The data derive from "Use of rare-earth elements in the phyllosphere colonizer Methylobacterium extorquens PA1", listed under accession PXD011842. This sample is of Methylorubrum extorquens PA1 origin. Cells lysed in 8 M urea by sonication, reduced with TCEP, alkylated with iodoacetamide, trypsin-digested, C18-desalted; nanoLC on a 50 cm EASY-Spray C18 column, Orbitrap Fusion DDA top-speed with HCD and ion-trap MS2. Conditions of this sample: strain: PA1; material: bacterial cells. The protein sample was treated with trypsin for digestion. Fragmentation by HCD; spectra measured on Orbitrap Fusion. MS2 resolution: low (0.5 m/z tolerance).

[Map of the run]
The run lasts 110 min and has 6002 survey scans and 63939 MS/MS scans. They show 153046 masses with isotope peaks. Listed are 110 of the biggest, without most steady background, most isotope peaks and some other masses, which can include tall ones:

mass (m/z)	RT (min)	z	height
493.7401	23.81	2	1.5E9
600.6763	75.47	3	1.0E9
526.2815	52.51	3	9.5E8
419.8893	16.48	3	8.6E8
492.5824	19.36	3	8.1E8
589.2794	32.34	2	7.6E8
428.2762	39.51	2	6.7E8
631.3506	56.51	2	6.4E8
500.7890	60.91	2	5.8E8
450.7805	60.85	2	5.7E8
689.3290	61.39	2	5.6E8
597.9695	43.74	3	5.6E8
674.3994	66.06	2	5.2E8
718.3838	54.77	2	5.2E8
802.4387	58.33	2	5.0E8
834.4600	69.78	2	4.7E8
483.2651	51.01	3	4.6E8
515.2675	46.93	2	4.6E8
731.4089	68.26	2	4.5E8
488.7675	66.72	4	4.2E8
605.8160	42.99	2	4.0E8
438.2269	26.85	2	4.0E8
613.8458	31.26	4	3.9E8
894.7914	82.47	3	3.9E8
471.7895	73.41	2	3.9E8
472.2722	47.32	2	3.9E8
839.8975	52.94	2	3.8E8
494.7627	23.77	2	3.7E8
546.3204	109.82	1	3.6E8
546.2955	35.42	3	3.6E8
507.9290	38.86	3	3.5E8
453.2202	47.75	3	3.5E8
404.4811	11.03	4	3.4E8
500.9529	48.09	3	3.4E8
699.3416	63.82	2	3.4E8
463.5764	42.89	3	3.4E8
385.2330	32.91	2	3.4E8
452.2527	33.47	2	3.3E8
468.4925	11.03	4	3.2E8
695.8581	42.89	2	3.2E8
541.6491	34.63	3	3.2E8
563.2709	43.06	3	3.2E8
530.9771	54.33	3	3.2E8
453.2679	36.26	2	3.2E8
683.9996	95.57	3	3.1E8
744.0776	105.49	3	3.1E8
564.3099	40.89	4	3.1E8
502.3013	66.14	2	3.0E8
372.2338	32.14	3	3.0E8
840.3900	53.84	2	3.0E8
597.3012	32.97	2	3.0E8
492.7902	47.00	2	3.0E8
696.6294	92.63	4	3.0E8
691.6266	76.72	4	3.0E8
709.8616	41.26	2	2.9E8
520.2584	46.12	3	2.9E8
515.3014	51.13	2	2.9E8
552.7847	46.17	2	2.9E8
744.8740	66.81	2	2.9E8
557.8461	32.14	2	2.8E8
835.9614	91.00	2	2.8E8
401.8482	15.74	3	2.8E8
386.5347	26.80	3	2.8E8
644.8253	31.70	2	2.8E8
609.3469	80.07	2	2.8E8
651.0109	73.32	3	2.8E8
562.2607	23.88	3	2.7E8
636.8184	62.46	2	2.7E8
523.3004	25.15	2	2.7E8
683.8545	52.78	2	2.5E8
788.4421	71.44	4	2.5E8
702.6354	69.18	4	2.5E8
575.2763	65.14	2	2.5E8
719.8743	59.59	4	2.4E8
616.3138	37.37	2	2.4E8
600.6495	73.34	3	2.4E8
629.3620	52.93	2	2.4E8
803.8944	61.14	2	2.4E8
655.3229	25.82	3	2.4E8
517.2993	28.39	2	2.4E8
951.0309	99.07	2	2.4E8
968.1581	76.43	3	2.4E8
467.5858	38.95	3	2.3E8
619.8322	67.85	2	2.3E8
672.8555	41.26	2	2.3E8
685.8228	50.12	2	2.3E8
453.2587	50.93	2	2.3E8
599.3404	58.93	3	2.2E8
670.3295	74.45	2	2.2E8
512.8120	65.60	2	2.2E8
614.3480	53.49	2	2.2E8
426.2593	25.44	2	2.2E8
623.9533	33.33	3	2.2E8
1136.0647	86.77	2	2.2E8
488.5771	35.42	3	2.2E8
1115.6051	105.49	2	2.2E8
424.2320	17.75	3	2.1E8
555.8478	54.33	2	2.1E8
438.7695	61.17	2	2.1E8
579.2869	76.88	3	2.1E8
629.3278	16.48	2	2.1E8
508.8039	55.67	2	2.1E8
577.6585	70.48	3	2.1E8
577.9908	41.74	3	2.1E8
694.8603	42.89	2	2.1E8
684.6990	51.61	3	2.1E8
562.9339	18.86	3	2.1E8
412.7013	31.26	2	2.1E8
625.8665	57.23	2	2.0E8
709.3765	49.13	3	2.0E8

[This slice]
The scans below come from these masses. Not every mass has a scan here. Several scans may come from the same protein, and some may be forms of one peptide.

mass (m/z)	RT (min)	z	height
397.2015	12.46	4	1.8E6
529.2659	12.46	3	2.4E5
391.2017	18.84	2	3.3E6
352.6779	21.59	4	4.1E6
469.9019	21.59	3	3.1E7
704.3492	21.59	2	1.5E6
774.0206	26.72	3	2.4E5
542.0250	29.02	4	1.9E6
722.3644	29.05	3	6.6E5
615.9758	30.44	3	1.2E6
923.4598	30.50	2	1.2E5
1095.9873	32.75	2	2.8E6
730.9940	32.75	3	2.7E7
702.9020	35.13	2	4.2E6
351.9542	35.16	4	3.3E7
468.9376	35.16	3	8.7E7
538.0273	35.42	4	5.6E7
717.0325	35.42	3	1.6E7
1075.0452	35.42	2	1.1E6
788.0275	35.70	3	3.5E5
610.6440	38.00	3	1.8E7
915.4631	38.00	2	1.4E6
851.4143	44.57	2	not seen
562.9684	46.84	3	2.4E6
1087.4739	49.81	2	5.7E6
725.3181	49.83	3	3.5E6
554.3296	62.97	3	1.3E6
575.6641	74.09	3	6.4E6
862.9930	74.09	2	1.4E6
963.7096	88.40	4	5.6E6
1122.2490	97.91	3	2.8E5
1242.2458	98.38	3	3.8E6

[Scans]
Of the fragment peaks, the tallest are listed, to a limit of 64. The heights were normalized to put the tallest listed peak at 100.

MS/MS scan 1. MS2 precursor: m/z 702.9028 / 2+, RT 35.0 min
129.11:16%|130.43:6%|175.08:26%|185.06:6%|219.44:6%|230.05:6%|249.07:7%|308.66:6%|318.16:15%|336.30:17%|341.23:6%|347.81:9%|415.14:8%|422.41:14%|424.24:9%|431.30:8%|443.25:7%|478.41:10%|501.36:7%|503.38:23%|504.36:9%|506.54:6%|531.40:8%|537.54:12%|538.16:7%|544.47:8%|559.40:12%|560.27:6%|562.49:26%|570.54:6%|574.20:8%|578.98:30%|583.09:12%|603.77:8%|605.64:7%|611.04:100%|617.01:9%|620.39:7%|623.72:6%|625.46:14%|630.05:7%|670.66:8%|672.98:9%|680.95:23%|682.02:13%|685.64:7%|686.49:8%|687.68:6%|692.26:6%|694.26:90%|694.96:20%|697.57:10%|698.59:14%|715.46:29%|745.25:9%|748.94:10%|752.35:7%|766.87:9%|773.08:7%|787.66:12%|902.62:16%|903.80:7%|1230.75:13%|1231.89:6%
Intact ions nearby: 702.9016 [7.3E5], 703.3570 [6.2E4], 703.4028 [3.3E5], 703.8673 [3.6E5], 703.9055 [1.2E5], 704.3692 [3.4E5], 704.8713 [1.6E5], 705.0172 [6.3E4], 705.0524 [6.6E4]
Putative peptide: TFSILKPDATRR
Est. probability: 99%
Source protein: Nucleoside diphosphate kinase (ndk, A9W4A4, Methylorubrum extorquens)
Peak identities:
mz,ion
175.08,y1
249.07,b2
318.16,b3-H2O
336.30,b3
422.41,y7++
431.30,b4-H2O
503.38,y4
504.36,y4 13C
544.47,b5-H2O
562.49,b5
578.98,y10++
694.26,precursor-H2O++
715.46,y6
787.66,b7
902.62,b8
903.80,b8 13C
1230.75,b11
1231.89,b11 13C

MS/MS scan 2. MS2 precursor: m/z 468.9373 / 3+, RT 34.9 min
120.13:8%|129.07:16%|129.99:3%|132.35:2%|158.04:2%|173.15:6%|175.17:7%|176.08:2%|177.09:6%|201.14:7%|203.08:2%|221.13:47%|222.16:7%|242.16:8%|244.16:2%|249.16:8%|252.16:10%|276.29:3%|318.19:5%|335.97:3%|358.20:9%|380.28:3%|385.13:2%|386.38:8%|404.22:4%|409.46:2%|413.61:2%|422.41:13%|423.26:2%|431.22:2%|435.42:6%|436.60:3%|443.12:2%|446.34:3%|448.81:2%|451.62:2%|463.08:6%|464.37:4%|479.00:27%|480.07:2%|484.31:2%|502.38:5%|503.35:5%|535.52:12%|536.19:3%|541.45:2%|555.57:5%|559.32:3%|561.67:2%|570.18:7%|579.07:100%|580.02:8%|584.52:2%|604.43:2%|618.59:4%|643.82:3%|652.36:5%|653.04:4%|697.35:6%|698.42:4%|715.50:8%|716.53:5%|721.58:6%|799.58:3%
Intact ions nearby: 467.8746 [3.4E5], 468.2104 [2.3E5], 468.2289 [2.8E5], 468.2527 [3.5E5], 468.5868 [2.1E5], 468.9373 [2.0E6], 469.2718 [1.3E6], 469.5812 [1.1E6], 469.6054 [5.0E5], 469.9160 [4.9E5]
Same neutral mass as scan 1, at another charge and at about the same time. Shared peaks include scan 1's b2, y1, y6, y7++ and y10++.
Putative peptide: TFSILKPDATRR
Est. probability: 99%
Source protein: Nucleoside diphosphate kinase (ndk, A9W4A4, Methylorubrum extorquens)
Peak identities:
mz,ion
120.13,Imm-F
175.17,y1
221.13,a2
249.16,b2
252.16,y4++
358.20,y6++
422.41,y7++
479.00,y8++
535.52,y9++
579.07,y10++
715.50,y6
716.53,y6 13C

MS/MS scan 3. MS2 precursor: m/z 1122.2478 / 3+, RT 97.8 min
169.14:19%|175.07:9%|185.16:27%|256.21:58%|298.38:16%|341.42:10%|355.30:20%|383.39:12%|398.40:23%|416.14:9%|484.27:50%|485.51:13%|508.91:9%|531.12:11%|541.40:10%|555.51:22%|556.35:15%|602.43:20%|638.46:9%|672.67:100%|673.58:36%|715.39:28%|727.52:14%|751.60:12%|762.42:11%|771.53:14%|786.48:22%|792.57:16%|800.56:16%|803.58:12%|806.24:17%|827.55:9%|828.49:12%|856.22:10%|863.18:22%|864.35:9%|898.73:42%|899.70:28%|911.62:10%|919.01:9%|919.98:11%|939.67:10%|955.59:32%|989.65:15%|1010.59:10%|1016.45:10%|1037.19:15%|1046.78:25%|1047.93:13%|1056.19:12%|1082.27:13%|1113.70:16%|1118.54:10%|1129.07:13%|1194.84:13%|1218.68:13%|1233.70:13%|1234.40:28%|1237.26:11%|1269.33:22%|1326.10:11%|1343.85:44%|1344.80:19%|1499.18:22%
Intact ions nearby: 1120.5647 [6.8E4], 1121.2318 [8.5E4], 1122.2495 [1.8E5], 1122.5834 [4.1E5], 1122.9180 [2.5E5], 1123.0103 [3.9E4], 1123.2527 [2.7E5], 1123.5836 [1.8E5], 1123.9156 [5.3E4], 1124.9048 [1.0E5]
Putative peptide: IAALGC(cam)EIAPDC(cam)PEKVLALPAEGADFTAPLVR
Est. probability: 99%
Source protein: Putative nitrate transporter component, nrtA (TK0001_0815, A0A2N9AJ77, Methylorubrum extorquens)
Peak identities:
mz,ion
175.07,y1
185.16,b2
256.21,b3
398.40,a5
484.27,y4
555.51,y5
638.46,y6-H2O
672.67,y13++
715.39,b7
786.48,y7-NH3
800.56,a8
803.58,y7
828.49,b8
863.18,b16++
989.65,y9
1046.78,y10
1233.70,y23++
1269.33,y24++
1326.10,y25++
1343.85,y13
1344.80,y13 13C
1499.18,y28++

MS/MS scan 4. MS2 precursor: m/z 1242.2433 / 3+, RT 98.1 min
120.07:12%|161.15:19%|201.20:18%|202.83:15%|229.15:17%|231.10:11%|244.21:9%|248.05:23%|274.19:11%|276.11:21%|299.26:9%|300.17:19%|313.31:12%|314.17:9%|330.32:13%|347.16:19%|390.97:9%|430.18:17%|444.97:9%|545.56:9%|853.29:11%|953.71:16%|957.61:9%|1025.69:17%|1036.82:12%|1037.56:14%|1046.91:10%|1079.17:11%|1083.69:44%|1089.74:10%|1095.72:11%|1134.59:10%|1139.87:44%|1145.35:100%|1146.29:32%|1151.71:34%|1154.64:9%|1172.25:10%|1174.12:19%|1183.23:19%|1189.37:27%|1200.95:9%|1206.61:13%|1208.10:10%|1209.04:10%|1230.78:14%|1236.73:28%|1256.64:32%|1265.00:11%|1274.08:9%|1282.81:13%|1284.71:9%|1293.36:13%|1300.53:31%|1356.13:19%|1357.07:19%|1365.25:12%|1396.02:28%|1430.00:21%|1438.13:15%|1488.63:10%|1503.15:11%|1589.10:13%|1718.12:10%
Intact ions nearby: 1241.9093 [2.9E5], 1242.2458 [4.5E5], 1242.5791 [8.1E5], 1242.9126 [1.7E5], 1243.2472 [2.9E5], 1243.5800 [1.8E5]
Putative peptide: QFAESVGENTVHGSDSADNARLEIAQFFNEADIAA picked at isotope +1
Est. probability: 50%
Competing matches: QFAESVGENTVHGSDSADN(deam)ARLEIAQFFNEADIAA (confidence 10%); QFAESVGEN(deam)TVHGSDSADNARLEIAQFFNEADIAA (confidence 10%)
Source protein: Nucleoside diphosphate kinase (ndk, A9W4A4, Methylorubrum extorquens), if the peptide is right
Peak identities under the best match:
mz,ion
120.07,Imm-F
161.15,y2
248.05,a2
274.19,y3
276.11,b2
347.16,b3
1083.69,y20++
1134.59,b22-H2O++ or a11
1208.10,b23++
1265.00,b24++
1300.53,b25++
1503.15,y28++

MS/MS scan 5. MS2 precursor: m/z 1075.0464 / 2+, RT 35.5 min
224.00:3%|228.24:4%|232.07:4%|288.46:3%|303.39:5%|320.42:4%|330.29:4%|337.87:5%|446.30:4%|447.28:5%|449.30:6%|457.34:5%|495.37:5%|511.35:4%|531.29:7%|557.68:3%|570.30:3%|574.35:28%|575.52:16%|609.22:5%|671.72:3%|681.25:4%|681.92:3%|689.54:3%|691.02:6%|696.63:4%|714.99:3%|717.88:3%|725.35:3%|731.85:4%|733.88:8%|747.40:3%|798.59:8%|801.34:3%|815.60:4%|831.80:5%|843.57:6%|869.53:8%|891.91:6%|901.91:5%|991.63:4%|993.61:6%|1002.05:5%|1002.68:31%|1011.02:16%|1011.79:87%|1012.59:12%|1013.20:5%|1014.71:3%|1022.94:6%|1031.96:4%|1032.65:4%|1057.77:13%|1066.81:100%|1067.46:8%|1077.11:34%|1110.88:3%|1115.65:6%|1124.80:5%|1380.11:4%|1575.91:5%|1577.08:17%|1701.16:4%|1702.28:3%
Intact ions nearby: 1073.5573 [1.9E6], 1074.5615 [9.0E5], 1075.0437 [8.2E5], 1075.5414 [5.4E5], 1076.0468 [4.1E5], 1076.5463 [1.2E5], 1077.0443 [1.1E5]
Putative peptide: YREVMGATNPAQAADGTIRK
Est. probability: 99%
Source protein: Nucleoside diphosphate kinase (ndk, A9W4A4, Methylorubrum extorquens)
Peak identities:
mz,ion
320.42,b2
449.30,b3
531.29,b4-NH3
574.35,y5
689.54,y6
1575.91,b15
1701.16,y17
1702.28,y17 13C

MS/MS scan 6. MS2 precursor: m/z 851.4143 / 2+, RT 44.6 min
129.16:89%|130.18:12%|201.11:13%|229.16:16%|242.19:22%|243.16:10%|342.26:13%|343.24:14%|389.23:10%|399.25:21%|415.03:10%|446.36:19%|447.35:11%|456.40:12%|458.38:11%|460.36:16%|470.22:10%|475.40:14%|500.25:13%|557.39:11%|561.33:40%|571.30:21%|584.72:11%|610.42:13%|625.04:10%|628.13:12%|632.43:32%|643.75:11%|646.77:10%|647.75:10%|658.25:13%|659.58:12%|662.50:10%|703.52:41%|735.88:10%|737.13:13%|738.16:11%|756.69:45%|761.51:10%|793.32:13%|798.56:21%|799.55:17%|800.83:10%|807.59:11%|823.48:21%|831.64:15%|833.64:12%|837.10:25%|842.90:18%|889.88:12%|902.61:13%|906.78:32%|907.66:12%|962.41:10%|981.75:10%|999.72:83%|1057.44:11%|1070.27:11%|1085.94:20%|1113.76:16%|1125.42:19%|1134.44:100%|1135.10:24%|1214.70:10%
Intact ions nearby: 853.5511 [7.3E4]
Putative peptide: EVMGATNPAQAADGTIR
Est. probability: 99%
Source protein: Nucleoside diphosphate kinase (ndk, A9W4A4, Methylorubrum extorquens)
Peak identities:
mz,ion
229.16,b2
342.26,b3-H2O
389.23,y3 or a4
399.25,b4-H2O
446.36,y4
460.36,a5
470.22,b5-H2O
557.39,y11++
561.33,y5
571.30,b6-H2O
632.43,y6
643.75,y13++
703.52,y7 or b7
831.64,y8
842.90,precursor-H2O++
902.61,y9
981.75,b10-H2O or y10-H2O
999.72,y10
1113.76,y11
1214.70,y12

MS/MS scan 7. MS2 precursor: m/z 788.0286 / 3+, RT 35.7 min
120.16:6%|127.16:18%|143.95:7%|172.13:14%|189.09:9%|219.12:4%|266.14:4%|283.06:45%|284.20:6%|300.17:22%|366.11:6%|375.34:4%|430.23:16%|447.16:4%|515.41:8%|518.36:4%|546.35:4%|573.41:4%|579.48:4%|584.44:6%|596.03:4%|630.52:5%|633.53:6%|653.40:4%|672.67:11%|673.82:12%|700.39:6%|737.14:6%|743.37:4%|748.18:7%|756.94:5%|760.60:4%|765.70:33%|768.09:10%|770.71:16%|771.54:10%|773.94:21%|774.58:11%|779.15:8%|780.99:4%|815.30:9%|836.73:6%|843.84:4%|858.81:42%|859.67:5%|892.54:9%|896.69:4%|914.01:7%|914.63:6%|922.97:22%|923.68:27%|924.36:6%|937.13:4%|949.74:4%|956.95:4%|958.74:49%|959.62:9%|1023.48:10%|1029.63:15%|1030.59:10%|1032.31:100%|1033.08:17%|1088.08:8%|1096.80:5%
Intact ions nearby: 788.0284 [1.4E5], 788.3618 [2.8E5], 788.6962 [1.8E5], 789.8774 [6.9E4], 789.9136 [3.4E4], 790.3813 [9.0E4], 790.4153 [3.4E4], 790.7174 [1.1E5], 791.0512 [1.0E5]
Putative peptide: (carb)-KQFAESVGENTVHGSDSADNAR
Est. probability: 65%
Competing matches: K(carb)QFAESVGENTVHGSDSADNAR (confidence 25%)
Source protein: Nucleoside diphosphate kinase (ndk, A9W4A4, Methylorubrum extorquens)
Peak identities under the best match:
mz,ion
120.16,Imm-F
172.13,b1
300.17,b2
430.23,b3-NH3
515.41,y10++
518.36,b4
546.35,y5
672.67,y13++
737.14,y14++
765.70,y15++
815.30,y16++ or b7-H2O
858.81,y17++
892.54,y9
922.97,y18++
958.74,y19++
1029.63,y10
1030.59,y10 13C
1032.31,y20++

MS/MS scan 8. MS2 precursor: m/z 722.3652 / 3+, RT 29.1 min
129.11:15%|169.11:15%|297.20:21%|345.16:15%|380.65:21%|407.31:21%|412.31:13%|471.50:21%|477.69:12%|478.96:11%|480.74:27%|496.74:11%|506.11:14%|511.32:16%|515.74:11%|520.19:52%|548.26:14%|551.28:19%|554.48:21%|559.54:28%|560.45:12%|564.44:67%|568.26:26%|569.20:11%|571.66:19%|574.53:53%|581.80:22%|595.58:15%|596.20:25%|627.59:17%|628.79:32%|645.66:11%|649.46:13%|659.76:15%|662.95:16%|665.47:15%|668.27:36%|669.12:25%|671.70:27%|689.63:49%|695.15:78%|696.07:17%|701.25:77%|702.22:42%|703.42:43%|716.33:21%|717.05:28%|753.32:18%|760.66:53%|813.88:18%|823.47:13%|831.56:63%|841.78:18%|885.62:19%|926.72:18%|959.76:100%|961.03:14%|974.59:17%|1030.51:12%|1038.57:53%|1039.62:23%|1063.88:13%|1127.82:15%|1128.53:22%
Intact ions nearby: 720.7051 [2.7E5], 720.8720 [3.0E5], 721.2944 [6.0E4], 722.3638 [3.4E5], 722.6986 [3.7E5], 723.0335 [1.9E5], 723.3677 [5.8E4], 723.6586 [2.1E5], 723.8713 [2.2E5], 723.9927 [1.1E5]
Putative peptide: YREVM(ox)GATNPAQAADGTIRK
Est. probability: 99%
Source protein: Nucleoside diphosphate kinase (ndk, A9W4A4, Methylorubrum extorquens)
Peak identities:
mz,ion
412.31,b7++
520.19,b9++
548.26,b4
559.54,b10-H2O++
564.44,y11++
568.26,b10++
574.53,y5
668.27,b12++ or y19+++
689.63,y6
703.42,b13++
760.66,y7
823.47,b7
831.56,y8
959.76,y9
1030.51,y10
1038.57,b9
1039.62,b9 13C
1127.82,y11

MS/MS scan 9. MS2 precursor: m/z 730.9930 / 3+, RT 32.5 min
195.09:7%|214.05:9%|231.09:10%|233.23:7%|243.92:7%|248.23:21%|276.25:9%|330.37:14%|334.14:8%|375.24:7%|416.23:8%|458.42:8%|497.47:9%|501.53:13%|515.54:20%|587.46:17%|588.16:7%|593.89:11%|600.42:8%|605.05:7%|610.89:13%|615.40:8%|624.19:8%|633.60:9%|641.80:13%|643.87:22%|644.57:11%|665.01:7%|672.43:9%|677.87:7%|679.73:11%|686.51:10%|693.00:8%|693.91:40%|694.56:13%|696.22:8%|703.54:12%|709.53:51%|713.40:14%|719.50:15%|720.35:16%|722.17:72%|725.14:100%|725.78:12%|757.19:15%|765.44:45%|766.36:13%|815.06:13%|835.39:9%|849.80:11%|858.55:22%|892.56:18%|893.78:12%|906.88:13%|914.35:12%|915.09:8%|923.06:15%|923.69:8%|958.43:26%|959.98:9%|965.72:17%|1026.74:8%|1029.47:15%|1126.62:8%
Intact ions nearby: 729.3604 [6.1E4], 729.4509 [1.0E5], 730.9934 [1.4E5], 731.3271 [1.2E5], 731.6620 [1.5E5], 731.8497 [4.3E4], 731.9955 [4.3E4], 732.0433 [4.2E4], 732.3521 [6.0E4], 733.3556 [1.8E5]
Putative peptide: QFAESVGENTVHGSDSADNAR
Est. probability: 99%
Source protein: Nucleoside diphosphate kinase (ndk, A9W4A4, Methylorubrum extorquens)
Peak identities:
mz,ion
248.23,a2
276.25,b2
515.54,y10++
615.40,y12++ or y6-H2O
633.60,y6 or y19-H2O+++
672.43,y13++
719.50,b7
722.17,b14++
725.14,precursor-H2O+++
765.44,y15++
835.39,y8
858.55,y17++
892.56,y9
923.06,y18++
958.43,y19++
1029.47,y10

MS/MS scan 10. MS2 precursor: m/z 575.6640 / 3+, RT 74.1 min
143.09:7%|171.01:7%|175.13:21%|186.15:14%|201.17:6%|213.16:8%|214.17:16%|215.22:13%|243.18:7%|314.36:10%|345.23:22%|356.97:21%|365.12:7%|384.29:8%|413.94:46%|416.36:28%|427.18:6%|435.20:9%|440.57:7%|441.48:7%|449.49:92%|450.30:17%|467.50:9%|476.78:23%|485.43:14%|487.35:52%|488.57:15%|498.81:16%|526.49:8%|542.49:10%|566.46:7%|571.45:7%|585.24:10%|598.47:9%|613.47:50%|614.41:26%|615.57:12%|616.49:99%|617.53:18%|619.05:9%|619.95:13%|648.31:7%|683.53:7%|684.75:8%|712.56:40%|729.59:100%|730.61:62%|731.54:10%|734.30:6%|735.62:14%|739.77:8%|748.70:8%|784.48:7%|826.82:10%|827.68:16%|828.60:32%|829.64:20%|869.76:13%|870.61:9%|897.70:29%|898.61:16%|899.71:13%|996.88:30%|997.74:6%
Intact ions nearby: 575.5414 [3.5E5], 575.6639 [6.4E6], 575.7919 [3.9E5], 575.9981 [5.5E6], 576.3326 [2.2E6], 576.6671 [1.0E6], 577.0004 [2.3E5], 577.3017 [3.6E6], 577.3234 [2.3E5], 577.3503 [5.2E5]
Putative peptide: RNITGAVNAVIEAAGLR
Est. probability: 99%
Source protein: Nucleoside diphosphate kinase (ndk, A9W4A4, Methylorubrum extorquens)
Peak identities:
mz,ion
175.13,y1
345.23,y3
356.97,b7++
384.29,b3
413.94,b8++
416.36,y4
440.57,b9-H2O++
449.49,b9++
485.43,b4
487.35,y5
542.49,b5
598.47,y6-H2O
613.47,b6
614.41,b6 13C
616.49,y6
617.53,y6 13C
619.95,b12++
712.56,b7
729.59,y7
828.60,y8
829.64,y8 13C
897.70,b9
898.61,b9 13C

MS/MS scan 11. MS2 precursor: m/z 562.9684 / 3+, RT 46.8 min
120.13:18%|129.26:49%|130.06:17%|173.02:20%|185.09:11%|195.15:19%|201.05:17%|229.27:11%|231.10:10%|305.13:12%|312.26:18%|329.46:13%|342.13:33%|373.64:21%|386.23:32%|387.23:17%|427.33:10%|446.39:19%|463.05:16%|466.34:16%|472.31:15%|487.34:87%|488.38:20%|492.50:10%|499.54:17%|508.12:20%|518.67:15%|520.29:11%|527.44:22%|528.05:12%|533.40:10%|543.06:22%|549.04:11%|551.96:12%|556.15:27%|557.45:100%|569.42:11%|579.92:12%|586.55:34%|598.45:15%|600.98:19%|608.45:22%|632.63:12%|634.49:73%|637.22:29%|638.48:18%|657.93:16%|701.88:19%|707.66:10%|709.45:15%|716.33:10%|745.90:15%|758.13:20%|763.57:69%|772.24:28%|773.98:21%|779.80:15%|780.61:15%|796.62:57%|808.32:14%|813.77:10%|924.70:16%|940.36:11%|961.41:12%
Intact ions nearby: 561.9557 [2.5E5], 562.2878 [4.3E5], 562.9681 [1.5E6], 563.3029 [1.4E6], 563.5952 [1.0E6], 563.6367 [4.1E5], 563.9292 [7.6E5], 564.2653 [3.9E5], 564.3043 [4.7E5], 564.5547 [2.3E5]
Putative peptide: unidentified

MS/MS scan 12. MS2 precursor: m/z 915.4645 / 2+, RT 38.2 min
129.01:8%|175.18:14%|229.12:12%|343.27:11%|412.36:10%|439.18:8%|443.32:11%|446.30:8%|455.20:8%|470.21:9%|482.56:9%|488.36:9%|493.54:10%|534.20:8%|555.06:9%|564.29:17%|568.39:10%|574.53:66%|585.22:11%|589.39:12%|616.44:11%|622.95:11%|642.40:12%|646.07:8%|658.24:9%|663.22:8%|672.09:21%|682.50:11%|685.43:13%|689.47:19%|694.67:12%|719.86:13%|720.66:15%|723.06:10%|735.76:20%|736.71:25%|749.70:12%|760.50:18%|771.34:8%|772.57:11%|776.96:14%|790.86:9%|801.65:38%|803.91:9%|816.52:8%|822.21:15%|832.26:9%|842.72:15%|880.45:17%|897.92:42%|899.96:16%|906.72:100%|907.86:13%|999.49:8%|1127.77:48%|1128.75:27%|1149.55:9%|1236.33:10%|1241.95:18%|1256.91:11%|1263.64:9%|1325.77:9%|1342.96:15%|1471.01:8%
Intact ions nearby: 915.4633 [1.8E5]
Against scan 6, the neutral mass is about 128.10 Da heavier. The peaks in common include that scan's b2. Moved by the same mass: that scan's y4 to 574.53 (y5 here), y5 to 689.47 (y6 here), y6 to 760.50 (y7 here), y10 to 1127.77 (y11 here), y11 to 1241.95 (y12 here).
Putative peptide: EVMGATNPAQAADGTIRK
Est. probability: 99%
Source protein: Nucleoside diphosphate kinase (ndk, A9W4A4, Methylorubrum extorquens)
Peak identities:
mz,ion
129.01,y1-H2O
229.12,b2
470.21,b5-H2O
488.36,b5
574.53,y5
589.39,b6
672.09,y13++
685.43,b7-H2O
689.47,y6
760.50,y7
772.57,a8
801.65,y16++
906.72,precursor-H2O++
999.49,b10
1127.77,y11
1128.75,y11 13C
1241.95,y12
1325.77,y13-NH3
1342.96,y13
1471.01,y15

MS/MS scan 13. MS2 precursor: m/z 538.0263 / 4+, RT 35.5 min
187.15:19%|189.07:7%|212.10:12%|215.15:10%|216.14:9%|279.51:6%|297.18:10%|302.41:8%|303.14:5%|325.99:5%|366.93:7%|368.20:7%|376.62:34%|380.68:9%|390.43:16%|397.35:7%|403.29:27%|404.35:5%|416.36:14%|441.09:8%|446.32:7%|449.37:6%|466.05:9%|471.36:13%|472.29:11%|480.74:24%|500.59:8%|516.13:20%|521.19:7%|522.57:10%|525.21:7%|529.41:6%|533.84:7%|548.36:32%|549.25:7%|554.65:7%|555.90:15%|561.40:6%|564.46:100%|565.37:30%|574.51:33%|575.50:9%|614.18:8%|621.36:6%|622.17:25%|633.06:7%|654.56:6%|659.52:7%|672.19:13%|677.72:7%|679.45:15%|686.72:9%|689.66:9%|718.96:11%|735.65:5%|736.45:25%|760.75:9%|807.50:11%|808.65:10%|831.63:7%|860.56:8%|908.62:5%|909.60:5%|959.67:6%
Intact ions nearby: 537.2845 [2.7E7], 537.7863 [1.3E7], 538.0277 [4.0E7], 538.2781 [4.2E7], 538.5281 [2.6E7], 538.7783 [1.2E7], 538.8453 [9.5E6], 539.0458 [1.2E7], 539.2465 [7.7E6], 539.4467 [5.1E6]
Compared with scan 8, this peptide measures about 16.00 Da lighter. Shared peaks include scan 8's b4, y5, y8, y9 and y11++. Moved by the same mass: scan 8's b7 to 807.50.
Putative peptide: YREVMGATNPAQAADGTIRK
Est. probability: 99%
Source protein: Nucleoside diphosphate kinase (ndk, A9W4A4, Methylorubrum extorquens)
Peak identities:
mz,ion
376.62,y11+++
416.36,y3
449.37,b3
516.13,y10++
548.36,b4
549.25,b4 13C
564.46,y11++
574.51,y5
575.50,y5 13C
621.36,y12++
672.19,y13++
679.45,b5
736.45,b6
807.50,b7
831.63,y8
908.62,b8
959.67,y9

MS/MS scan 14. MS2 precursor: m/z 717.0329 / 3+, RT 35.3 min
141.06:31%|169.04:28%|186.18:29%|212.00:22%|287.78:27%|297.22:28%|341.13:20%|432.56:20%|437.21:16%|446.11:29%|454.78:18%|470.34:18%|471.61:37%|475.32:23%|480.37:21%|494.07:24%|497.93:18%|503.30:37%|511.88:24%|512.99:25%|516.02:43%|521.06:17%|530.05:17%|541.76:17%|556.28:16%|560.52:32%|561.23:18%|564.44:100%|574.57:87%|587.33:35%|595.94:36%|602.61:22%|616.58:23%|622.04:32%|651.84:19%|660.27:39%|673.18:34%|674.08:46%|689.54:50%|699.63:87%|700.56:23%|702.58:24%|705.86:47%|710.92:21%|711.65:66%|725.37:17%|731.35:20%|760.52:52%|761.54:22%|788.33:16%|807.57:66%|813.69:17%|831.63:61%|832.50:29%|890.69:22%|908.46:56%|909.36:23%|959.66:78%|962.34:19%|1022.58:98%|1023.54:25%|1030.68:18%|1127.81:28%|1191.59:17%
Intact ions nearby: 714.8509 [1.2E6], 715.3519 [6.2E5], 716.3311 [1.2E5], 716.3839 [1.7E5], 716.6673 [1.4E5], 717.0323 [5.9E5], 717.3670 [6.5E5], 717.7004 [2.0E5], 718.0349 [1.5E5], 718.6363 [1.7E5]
The same neutral mass as scan 13, in a different charge state and at about the same time. Shared peaks include that scan's b7, b8, y5, y8, y9, y10++ and y11++.
Putative peptide: YREVMGATNPAQAADGTIRK
Est. probability: 90%
Source protein: Nucleoside diphosphate kinase (ndk, A9W4A4, Methylorubrum extorquens)
Peak identities:
mz,ion
287.78,y5++
454.78,b8++
480.37,y9++
511.88,b9++
516.02,y10++
560.52,b10++
564.44,y11++
574.57,y5
595.94,b11++
660.27,b12++
689.54,y6
731.35,b14++
760.52,y7
761.54,y7 13C
807.57,b7
831.63,y8
832.50,y8 13C
908.46,b8
909.36,b8 13C
959.66,y9
1022.58,b9
1023.54,b9 13C
1030.68,y10
1127.81,y11

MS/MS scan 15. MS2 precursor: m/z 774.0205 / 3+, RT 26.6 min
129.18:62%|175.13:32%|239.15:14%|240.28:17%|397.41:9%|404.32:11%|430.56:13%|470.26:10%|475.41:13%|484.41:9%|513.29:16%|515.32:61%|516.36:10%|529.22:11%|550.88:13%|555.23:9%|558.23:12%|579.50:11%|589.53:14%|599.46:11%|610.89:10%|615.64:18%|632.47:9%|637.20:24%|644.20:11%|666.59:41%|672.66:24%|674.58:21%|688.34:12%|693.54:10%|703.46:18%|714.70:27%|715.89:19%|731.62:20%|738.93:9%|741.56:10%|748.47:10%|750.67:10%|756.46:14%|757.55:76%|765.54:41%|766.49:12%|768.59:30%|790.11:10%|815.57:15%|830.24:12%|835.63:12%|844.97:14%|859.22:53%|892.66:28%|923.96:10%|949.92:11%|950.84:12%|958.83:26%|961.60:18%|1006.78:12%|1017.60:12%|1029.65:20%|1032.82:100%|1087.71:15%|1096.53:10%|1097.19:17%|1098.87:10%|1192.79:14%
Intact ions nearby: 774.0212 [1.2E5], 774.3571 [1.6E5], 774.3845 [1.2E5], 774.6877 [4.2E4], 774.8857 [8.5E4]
Against scan 9, this peptide measures about 129.08 Da heavier. Shared peaks include that scan's y9, y10 and y10++.
Putative peptide: KQFAESVGEN(deam)TVHGSDSADNAR
Est. probability: 90%
Source protein: Nucleoside diphosphate kinase (ndk, A9W4A4, Methylorubrum extorquens)
Peak identities:
mz,ion
129.18,b2++
175.13,y1
240.28,b2-NH3
404.32,b3
475.41,y4 or b4
515.32,y10++
615.64,y12++
748.47,y7
815.57,y16++
835.63,y8 or b16-H2O++
859.22,y17++
892.66,y9
1029.65,y10
1032.82,y20++
1096.53,y21++
1192.79,b11

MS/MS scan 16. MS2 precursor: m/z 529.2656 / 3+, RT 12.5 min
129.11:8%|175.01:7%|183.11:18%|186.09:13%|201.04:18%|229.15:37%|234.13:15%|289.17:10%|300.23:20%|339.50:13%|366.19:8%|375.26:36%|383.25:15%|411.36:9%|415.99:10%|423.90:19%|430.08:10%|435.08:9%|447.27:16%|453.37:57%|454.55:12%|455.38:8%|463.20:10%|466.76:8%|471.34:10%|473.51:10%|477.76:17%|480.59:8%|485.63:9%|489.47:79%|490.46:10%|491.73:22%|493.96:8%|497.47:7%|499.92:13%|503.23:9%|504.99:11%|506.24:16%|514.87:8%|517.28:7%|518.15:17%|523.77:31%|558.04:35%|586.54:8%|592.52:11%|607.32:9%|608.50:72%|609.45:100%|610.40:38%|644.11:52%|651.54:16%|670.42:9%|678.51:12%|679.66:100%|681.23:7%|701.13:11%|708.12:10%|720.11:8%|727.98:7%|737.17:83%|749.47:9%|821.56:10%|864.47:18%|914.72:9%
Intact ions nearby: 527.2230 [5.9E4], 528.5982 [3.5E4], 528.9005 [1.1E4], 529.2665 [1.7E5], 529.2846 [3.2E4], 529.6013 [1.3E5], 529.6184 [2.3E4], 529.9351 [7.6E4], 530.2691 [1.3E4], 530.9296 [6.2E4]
Putative peptide: LDAATHRPDPEHAR
Est. probability: 99%
Source protein: Putative nitrate transporter component, nrtA (TK0001_0815, A0A2N9AJ77, Methylorubrum extorquens)
Peak identities:
mz,ion
229.15,b2
300.23,b3
383.25,y3
411.36,y7++
453.37,y12+++
489.47,y8++ or b9++
558.04,y9++
608.50,y10++
609.45,y5 or b6
644.11,y11++
679.66,y12++
727.98,y13-H2O++
737.17,y13++
821.56,y7

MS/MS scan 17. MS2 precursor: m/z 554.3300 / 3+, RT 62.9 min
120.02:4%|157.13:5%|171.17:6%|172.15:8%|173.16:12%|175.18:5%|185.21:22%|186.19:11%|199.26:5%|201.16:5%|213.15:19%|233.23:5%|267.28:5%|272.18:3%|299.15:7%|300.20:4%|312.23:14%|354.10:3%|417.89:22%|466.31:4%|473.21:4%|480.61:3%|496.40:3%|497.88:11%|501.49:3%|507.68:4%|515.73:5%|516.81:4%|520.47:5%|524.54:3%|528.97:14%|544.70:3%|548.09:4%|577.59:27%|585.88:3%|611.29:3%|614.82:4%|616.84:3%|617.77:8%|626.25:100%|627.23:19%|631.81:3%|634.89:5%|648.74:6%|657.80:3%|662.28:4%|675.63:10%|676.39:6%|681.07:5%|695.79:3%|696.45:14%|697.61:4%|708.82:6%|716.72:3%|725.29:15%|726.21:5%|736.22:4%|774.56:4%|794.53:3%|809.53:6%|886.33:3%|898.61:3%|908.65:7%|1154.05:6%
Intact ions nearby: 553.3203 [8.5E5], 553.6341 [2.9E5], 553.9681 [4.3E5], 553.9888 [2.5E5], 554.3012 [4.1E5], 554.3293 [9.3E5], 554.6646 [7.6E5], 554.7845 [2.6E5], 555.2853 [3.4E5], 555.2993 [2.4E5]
Putative peptide: LVVVPPPETVDALRR
Est. probability: 99%
Source protein: Putative nitrate transporter component, nrtA (TK0001_0815, A0A2N9AJ77, Methylorubrum extorquens)
Peak identities:
mz,ion
175.18,y1
185.21,a2
213.15,b2
312.23,b3
417.89,y11+++
528.97,y9++
577.59,y10++
626.25,y11++
675.63,y12++
725.29,y13++
774.56,y14++

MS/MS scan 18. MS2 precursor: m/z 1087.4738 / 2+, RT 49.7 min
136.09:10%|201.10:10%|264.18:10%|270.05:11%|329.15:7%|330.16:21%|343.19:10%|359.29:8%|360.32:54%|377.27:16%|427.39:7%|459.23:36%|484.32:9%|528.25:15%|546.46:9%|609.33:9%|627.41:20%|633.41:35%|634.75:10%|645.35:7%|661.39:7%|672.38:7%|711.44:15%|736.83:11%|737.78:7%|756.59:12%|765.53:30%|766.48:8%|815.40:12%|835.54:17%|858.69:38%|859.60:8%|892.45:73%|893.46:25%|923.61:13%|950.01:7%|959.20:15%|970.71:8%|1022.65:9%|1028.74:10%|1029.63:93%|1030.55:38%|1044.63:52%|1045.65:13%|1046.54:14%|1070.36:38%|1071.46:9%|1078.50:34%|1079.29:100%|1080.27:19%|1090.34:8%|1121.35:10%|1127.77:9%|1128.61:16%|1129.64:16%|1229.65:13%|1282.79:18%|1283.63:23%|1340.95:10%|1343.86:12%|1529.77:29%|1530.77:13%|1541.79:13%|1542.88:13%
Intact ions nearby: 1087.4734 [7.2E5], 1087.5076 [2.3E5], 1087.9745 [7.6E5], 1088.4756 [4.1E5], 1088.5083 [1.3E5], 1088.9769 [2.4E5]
Relative to scan 9, this peptide measures about 17.02 Da lighter. The peaks in common include scan 9's y8, y9, y10, y13++, y15++ and y17++.
Putative peptide: (pyro)-QFAESVGENTVHGSDSADNAR
Est. probability: 99%
Source protein: Nucleoside diphosphate kinase (ndk, A9W4A4, Methylorubrum extorquens)
Peak identities:
mz,ion
330.16,b3
343.19,y3-NH3
360.32,y3
459.23,b4
528.25,b5-H2O
546.46,y5 or b5
627.41,b6-H2O
633.41,y6
645.35,b6
661.39,b13-H2O++
672.38,y13++
736.83,y14++
756.59,y15-H2O++
765.53,y15++
835.54,y8
858.69,y17++
892.45,y9
893.46,y9 13C
1029.63,y10
1030.55,y10 13C
1046.54,b10
1078.50,precursor-H2O++
1128.61,y11
1229.65,y12
1282.79,b12
1529.77,y15
1530.77,y15 13C
1541.79,b15
1542.88,b15 13C

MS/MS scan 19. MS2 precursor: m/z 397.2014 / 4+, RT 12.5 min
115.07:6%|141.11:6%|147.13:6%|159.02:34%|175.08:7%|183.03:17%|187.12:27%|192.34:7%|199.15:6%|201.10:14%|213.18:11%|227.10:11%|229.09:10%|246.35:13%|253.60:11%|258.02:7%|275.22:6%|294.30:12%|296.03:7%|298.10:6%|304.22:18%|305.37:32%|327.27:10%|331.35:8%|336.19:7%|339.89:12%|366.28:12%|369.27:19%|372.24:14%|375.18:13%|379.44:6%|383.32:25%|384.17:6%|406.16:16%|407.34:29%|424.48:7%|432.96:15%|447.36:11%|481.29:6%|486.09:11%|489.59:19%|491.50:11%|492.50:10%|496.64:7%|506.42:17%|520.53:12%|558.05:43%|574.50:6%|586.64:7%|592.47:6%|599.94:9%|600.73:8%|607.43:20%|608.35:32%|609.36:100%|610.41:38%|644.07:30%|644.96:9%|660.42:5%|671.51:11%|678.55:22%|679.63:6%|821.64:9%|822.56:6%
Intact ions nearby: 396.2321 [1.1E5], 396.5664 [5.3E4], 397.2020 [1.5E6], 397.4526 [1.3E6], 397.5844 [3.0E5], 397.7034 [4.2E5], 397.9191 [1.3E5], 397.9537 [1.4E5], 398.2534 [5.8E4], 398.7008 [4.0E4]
The same neutral mass as scan 16, in a different charge state and at about the same time. Shared peaks include scan 16's b2, y3, y7, y9++, y10++ and y11++.
Putative peptide: LDAATHRPDPEHAR
Est. probability: 99%
Source protein: Putative nitrate transporter component, nrtA (TK0001_0815, A0A2N9AJ77, Methylorubrum extorquens)
Peak identities:
mz,ion
175.08,y1
192.34,y3++
201.10,a2
229.09,b2
246.35,y2
305.37,b6++ or y5++
383.32,y3
384.17,y3 13C
406.16,y10+++
489.59,y8++ or b9++
558.05,y9++
608.35,y10++
609.36,y5 or b6
644.07,y11++
821.64,y7
822.56,y7 13C

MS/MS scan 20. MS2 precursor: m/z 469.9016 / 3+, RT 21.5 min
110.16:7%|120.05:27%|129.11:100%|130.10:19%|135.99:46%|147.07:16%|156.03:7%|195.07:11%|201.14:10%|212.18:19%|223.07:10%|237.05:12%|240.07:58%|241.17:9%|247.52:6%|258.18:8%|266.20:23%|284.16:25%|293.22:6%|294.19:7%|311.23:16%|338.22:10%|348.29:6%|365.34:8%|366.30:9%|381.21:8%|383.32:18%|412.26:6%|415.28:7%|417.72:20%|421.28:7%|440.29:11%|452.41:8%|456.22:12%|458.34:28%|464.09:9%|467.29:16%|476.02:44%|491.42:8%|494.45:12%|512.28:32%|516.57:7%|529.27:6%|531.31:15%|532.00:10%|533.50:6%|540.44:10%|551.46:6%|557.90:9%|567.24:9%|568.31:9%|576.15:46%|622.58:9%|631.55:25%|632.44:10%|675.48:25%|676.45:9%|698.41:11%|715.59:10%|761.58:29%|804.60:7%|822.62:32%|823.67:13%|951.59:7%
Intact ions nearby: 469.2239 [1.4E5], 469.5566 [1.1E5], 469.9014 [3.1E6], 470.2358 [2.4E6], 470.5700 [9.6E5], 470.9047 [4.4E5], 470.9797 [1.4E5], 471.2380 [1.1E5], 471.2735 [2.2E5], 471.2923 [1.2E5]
Putative peptide: EQAEKFYEVHK
Est. probability: 99%
Source protein: Nucleoside diphosphate kinase (ndk, A9W4A4, Methylorubrum extorquens)
Peak identities:
mz,ion
110.16,Imm-H
120.05,Imm-F
129.11,y1-H2O
135.99,Imm-Y
147.07,y1
240.07,b2-H2O
258.18,b2
266.20,y2-H2O
284.16,y2
311.23,b3-H2O
338.22,y5++
365.34,y3-H2O
366.30,y3-NH3
383.32,y3
458.34,b4
464.09,precursor-H2O+++
476.02,y7++
512.28,y4
540.44,y8++
568.31,b5-H2O
576.15,y9++
622.58,b10-H2O++
631.55,b10++
675.48,y5
676.45,y5 13C
822.62,y6
823.67,y6 13C

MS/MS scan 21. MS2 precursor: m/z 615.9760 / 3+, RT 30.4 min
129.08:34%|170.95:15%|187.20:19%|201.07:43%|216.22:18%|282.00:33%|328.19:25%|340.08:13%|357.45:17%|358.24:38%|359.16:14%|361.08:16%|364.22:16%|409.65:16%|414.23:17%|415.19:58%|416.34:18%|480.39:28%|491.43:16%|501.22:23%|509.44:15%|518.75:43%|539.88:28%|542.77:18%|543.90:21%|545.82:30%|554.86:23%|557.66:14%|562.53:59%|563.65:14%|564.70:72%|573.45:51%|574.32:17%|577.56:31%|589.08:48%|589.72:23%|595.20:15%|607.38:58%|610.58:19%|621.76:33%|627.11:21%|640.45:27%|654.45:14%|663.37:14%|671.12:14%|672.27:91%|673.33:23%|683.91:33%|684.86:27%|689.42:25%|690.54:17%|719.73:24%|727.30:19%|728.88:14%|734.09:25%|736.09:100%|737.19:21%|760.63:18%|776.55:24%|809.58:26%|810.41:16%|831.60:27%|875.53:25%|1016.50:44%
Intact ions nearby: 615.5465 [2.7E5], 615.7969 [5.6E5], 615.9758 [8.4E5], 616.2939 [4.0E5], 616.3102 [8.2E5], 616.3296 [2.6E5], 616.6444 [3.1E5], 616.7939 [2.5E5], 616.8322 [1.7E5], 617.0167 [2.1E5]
Compared with scan 12, the neutral mass is about 15.99 Da heavier. Shared peaks include scan 12's y6 and y13++. Shifted by that mass, divided by the ion's charge: that scan's y16++ to 809.58.
Putative peptide: EVM(ox)GATNPAQAADGTIRK
Est. probability: 99%
Source protein: Nucleoside diphosphate kinase (ndk, A9W4A4, Methylorubrum extorquens)
Peak identities:
mz,ion
129.08,y1-H2O
201.07,a2
358.24,b3-H2O
480.39,y9++
543.90,b11++
564.70,y11++
621.76,y12++
672.27,y13++
689.42,y6
736.09,y15++
809.58,y16++
831.60,y8

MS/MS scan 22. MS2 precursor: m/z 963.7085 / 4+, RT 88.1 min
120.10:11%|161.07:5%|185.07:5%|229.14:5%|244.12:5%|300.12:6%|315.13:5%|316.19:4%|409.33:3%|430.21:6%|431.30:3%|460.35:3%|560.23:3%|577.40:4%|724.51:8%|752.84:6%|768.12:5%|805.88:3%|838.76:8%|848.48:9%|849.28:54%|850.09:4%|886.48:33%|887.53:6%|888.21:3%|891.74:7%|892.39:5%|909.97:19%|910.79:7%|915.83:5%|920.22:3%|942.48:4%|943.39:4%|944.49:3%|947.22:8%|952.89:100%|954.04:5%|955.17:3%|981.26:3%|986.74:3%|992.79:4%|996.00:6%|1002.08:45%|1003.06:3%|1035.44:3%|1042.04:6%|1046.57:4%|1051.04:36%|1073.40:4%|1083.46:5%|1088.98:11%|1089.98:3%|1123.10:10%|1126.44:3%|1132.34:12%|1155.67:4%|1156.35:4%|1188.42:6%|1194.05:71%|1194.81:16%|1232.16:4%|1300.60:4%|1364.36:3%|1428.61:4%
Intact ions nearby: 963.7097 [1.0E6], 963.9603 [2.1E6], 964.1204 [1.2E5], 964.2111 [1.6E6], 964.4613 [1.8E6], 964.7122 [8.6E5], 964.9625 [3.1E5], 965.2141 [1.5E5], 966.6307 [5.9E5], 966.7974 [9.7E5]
Putative peptide: KQFAESVGENTVHGSDSADNARLEIAQFFNEADIAA
Est. probability: 75%
Source protein: Nucleoside diphosphate kinase (ndk, A9W4A4, Methylorubrum extorquens), if the peptide is right
Peak identities:
mz,ion
120.10,Imm-F
161.07,y2
229.14,a2
460.35,y5
848.48,b24+++
886.48,b25+++
909.97,b26+++
947.22,y17++
952.89,b27+++
1088.98,b30+++
1132.34,y21-H2O++ or y21-NH3++
1364.36,b26++

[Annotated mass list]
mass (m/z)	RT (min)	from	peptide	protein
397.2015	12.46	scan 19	LDAATHRPDPEHAR	Putative nitrate transporter component, nrtA (A0A2N9AJ77)
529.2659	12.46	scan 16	LDAATHRPDPEHAR	Putative nitrate transporter component, nrtA (A0A2N9AJ77)
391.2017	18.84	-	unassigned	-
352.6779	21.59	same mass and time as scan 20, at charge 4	EQAEKFYEVHK	ndk
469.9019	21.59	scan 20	EQAEKFYEVHK	ndk
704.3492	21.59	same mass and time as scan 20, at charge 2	EQAEKFYEVHK	ndk
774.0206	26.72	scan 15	KQFAESVGEN(deam)TVHGSDSADNAR	ndk
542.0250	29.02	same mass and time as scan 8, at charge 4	YREVM(ox)GATNPAQAADGTIRK	ndk
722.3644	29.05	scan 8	YREVM(ox)GATNPAQAADGTIRK	ndk
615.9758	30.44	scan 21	EVM(ox)GATNPAQAADGTIRK	ndk
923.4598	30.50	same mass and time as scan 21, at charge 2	EVM(ox)GATNPAQAADGTIRK	ndk
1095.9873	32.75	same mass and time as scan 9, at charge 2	QFAESVGENTVHGSDSADNAR	ndk
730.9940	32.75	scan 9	QFAESVGENTVHGSDSADNAR	ndk
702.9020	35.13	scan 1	TFSILKPDATRR	ndk
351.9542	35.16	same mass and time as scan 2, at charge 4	TFSILKPDATRR	ndk
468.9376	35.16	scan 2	TFSILKPDATRR	ndk
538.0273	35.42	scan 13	YREVMGATNPAQAADGTIRK	ndk
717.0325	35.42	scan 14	YREVMGATNPAQAADGTIRK	ndk
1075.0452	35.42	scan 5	YREVMGATNPAQAADGTIRK	ndk
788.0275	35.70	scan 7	(carb)-KQFAESVGENTVHGSDSADNAR (site uncertain)	ndk
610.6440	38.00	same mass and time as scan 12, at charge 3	EVMGATNPAQAADGTIRK	ndk
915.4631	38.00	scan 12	EVMGATNPAQAADGTIRK	ndk
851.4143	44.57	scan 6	EVMGATNPAQAADGTIR	ndk
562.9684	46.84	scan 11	unassigned	-
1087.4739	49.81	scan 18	(pyro)-QFAESVGENTVHGSDSADNAR	ndk
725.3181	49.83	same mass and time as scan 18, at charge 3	(pyro)-QFAESVGENTVHGSDSADNAR	ndk
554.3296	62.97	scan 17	LVVVPPPETVDALRR	Putative nitrate transporter component, nrtA (A0A2N9AJ77)
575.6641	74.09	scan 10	RNITGAVNAVIEAAGLR	ndk
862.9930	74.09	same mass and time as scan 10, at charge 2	RNITGAVNAVIEAAGLR	ndk
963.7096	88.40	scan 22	KQFAESVGENTVHGSDSADNARLEIAQFFNEADIAA (uncertain)	ndk, if the peptide is right
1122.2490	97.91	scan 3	IAALGC(cam)EIAPDC(cam)PEKVLALPAEGADFTAPLVR	Putative nitrate transporter component, nrtA (A0A2N9AJ77)
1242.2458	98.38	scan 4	QFAESVGENTVHGSDSADNARLEIAQFFNEADIAA picked at isotope +1 (only a guess)	ndk, if the peptide is right

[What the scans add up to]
- Scans 1, 2, 5, 6, 7, 8, 9, 10, 12, 13, 14, 15, 18, 20 and 21: 8 peptides of Nucleoside diphosphate kinase (ndk, A9W4A4, Methylorubrum extorquens). These scans cover residues 6-33, 45-55 and 86-126 of its 140 residues. Scans 4 and 22 may belong here too.
- Scans 3, 16, 17 and 19: 3 peptides of Putative nitrate transporter component, nrtA (TK0001_0815, A0A2N9AJ77, Methylorubrum extorquens). These scans cover residues 159-173, 197-228 and 288-301 of its 338 residues.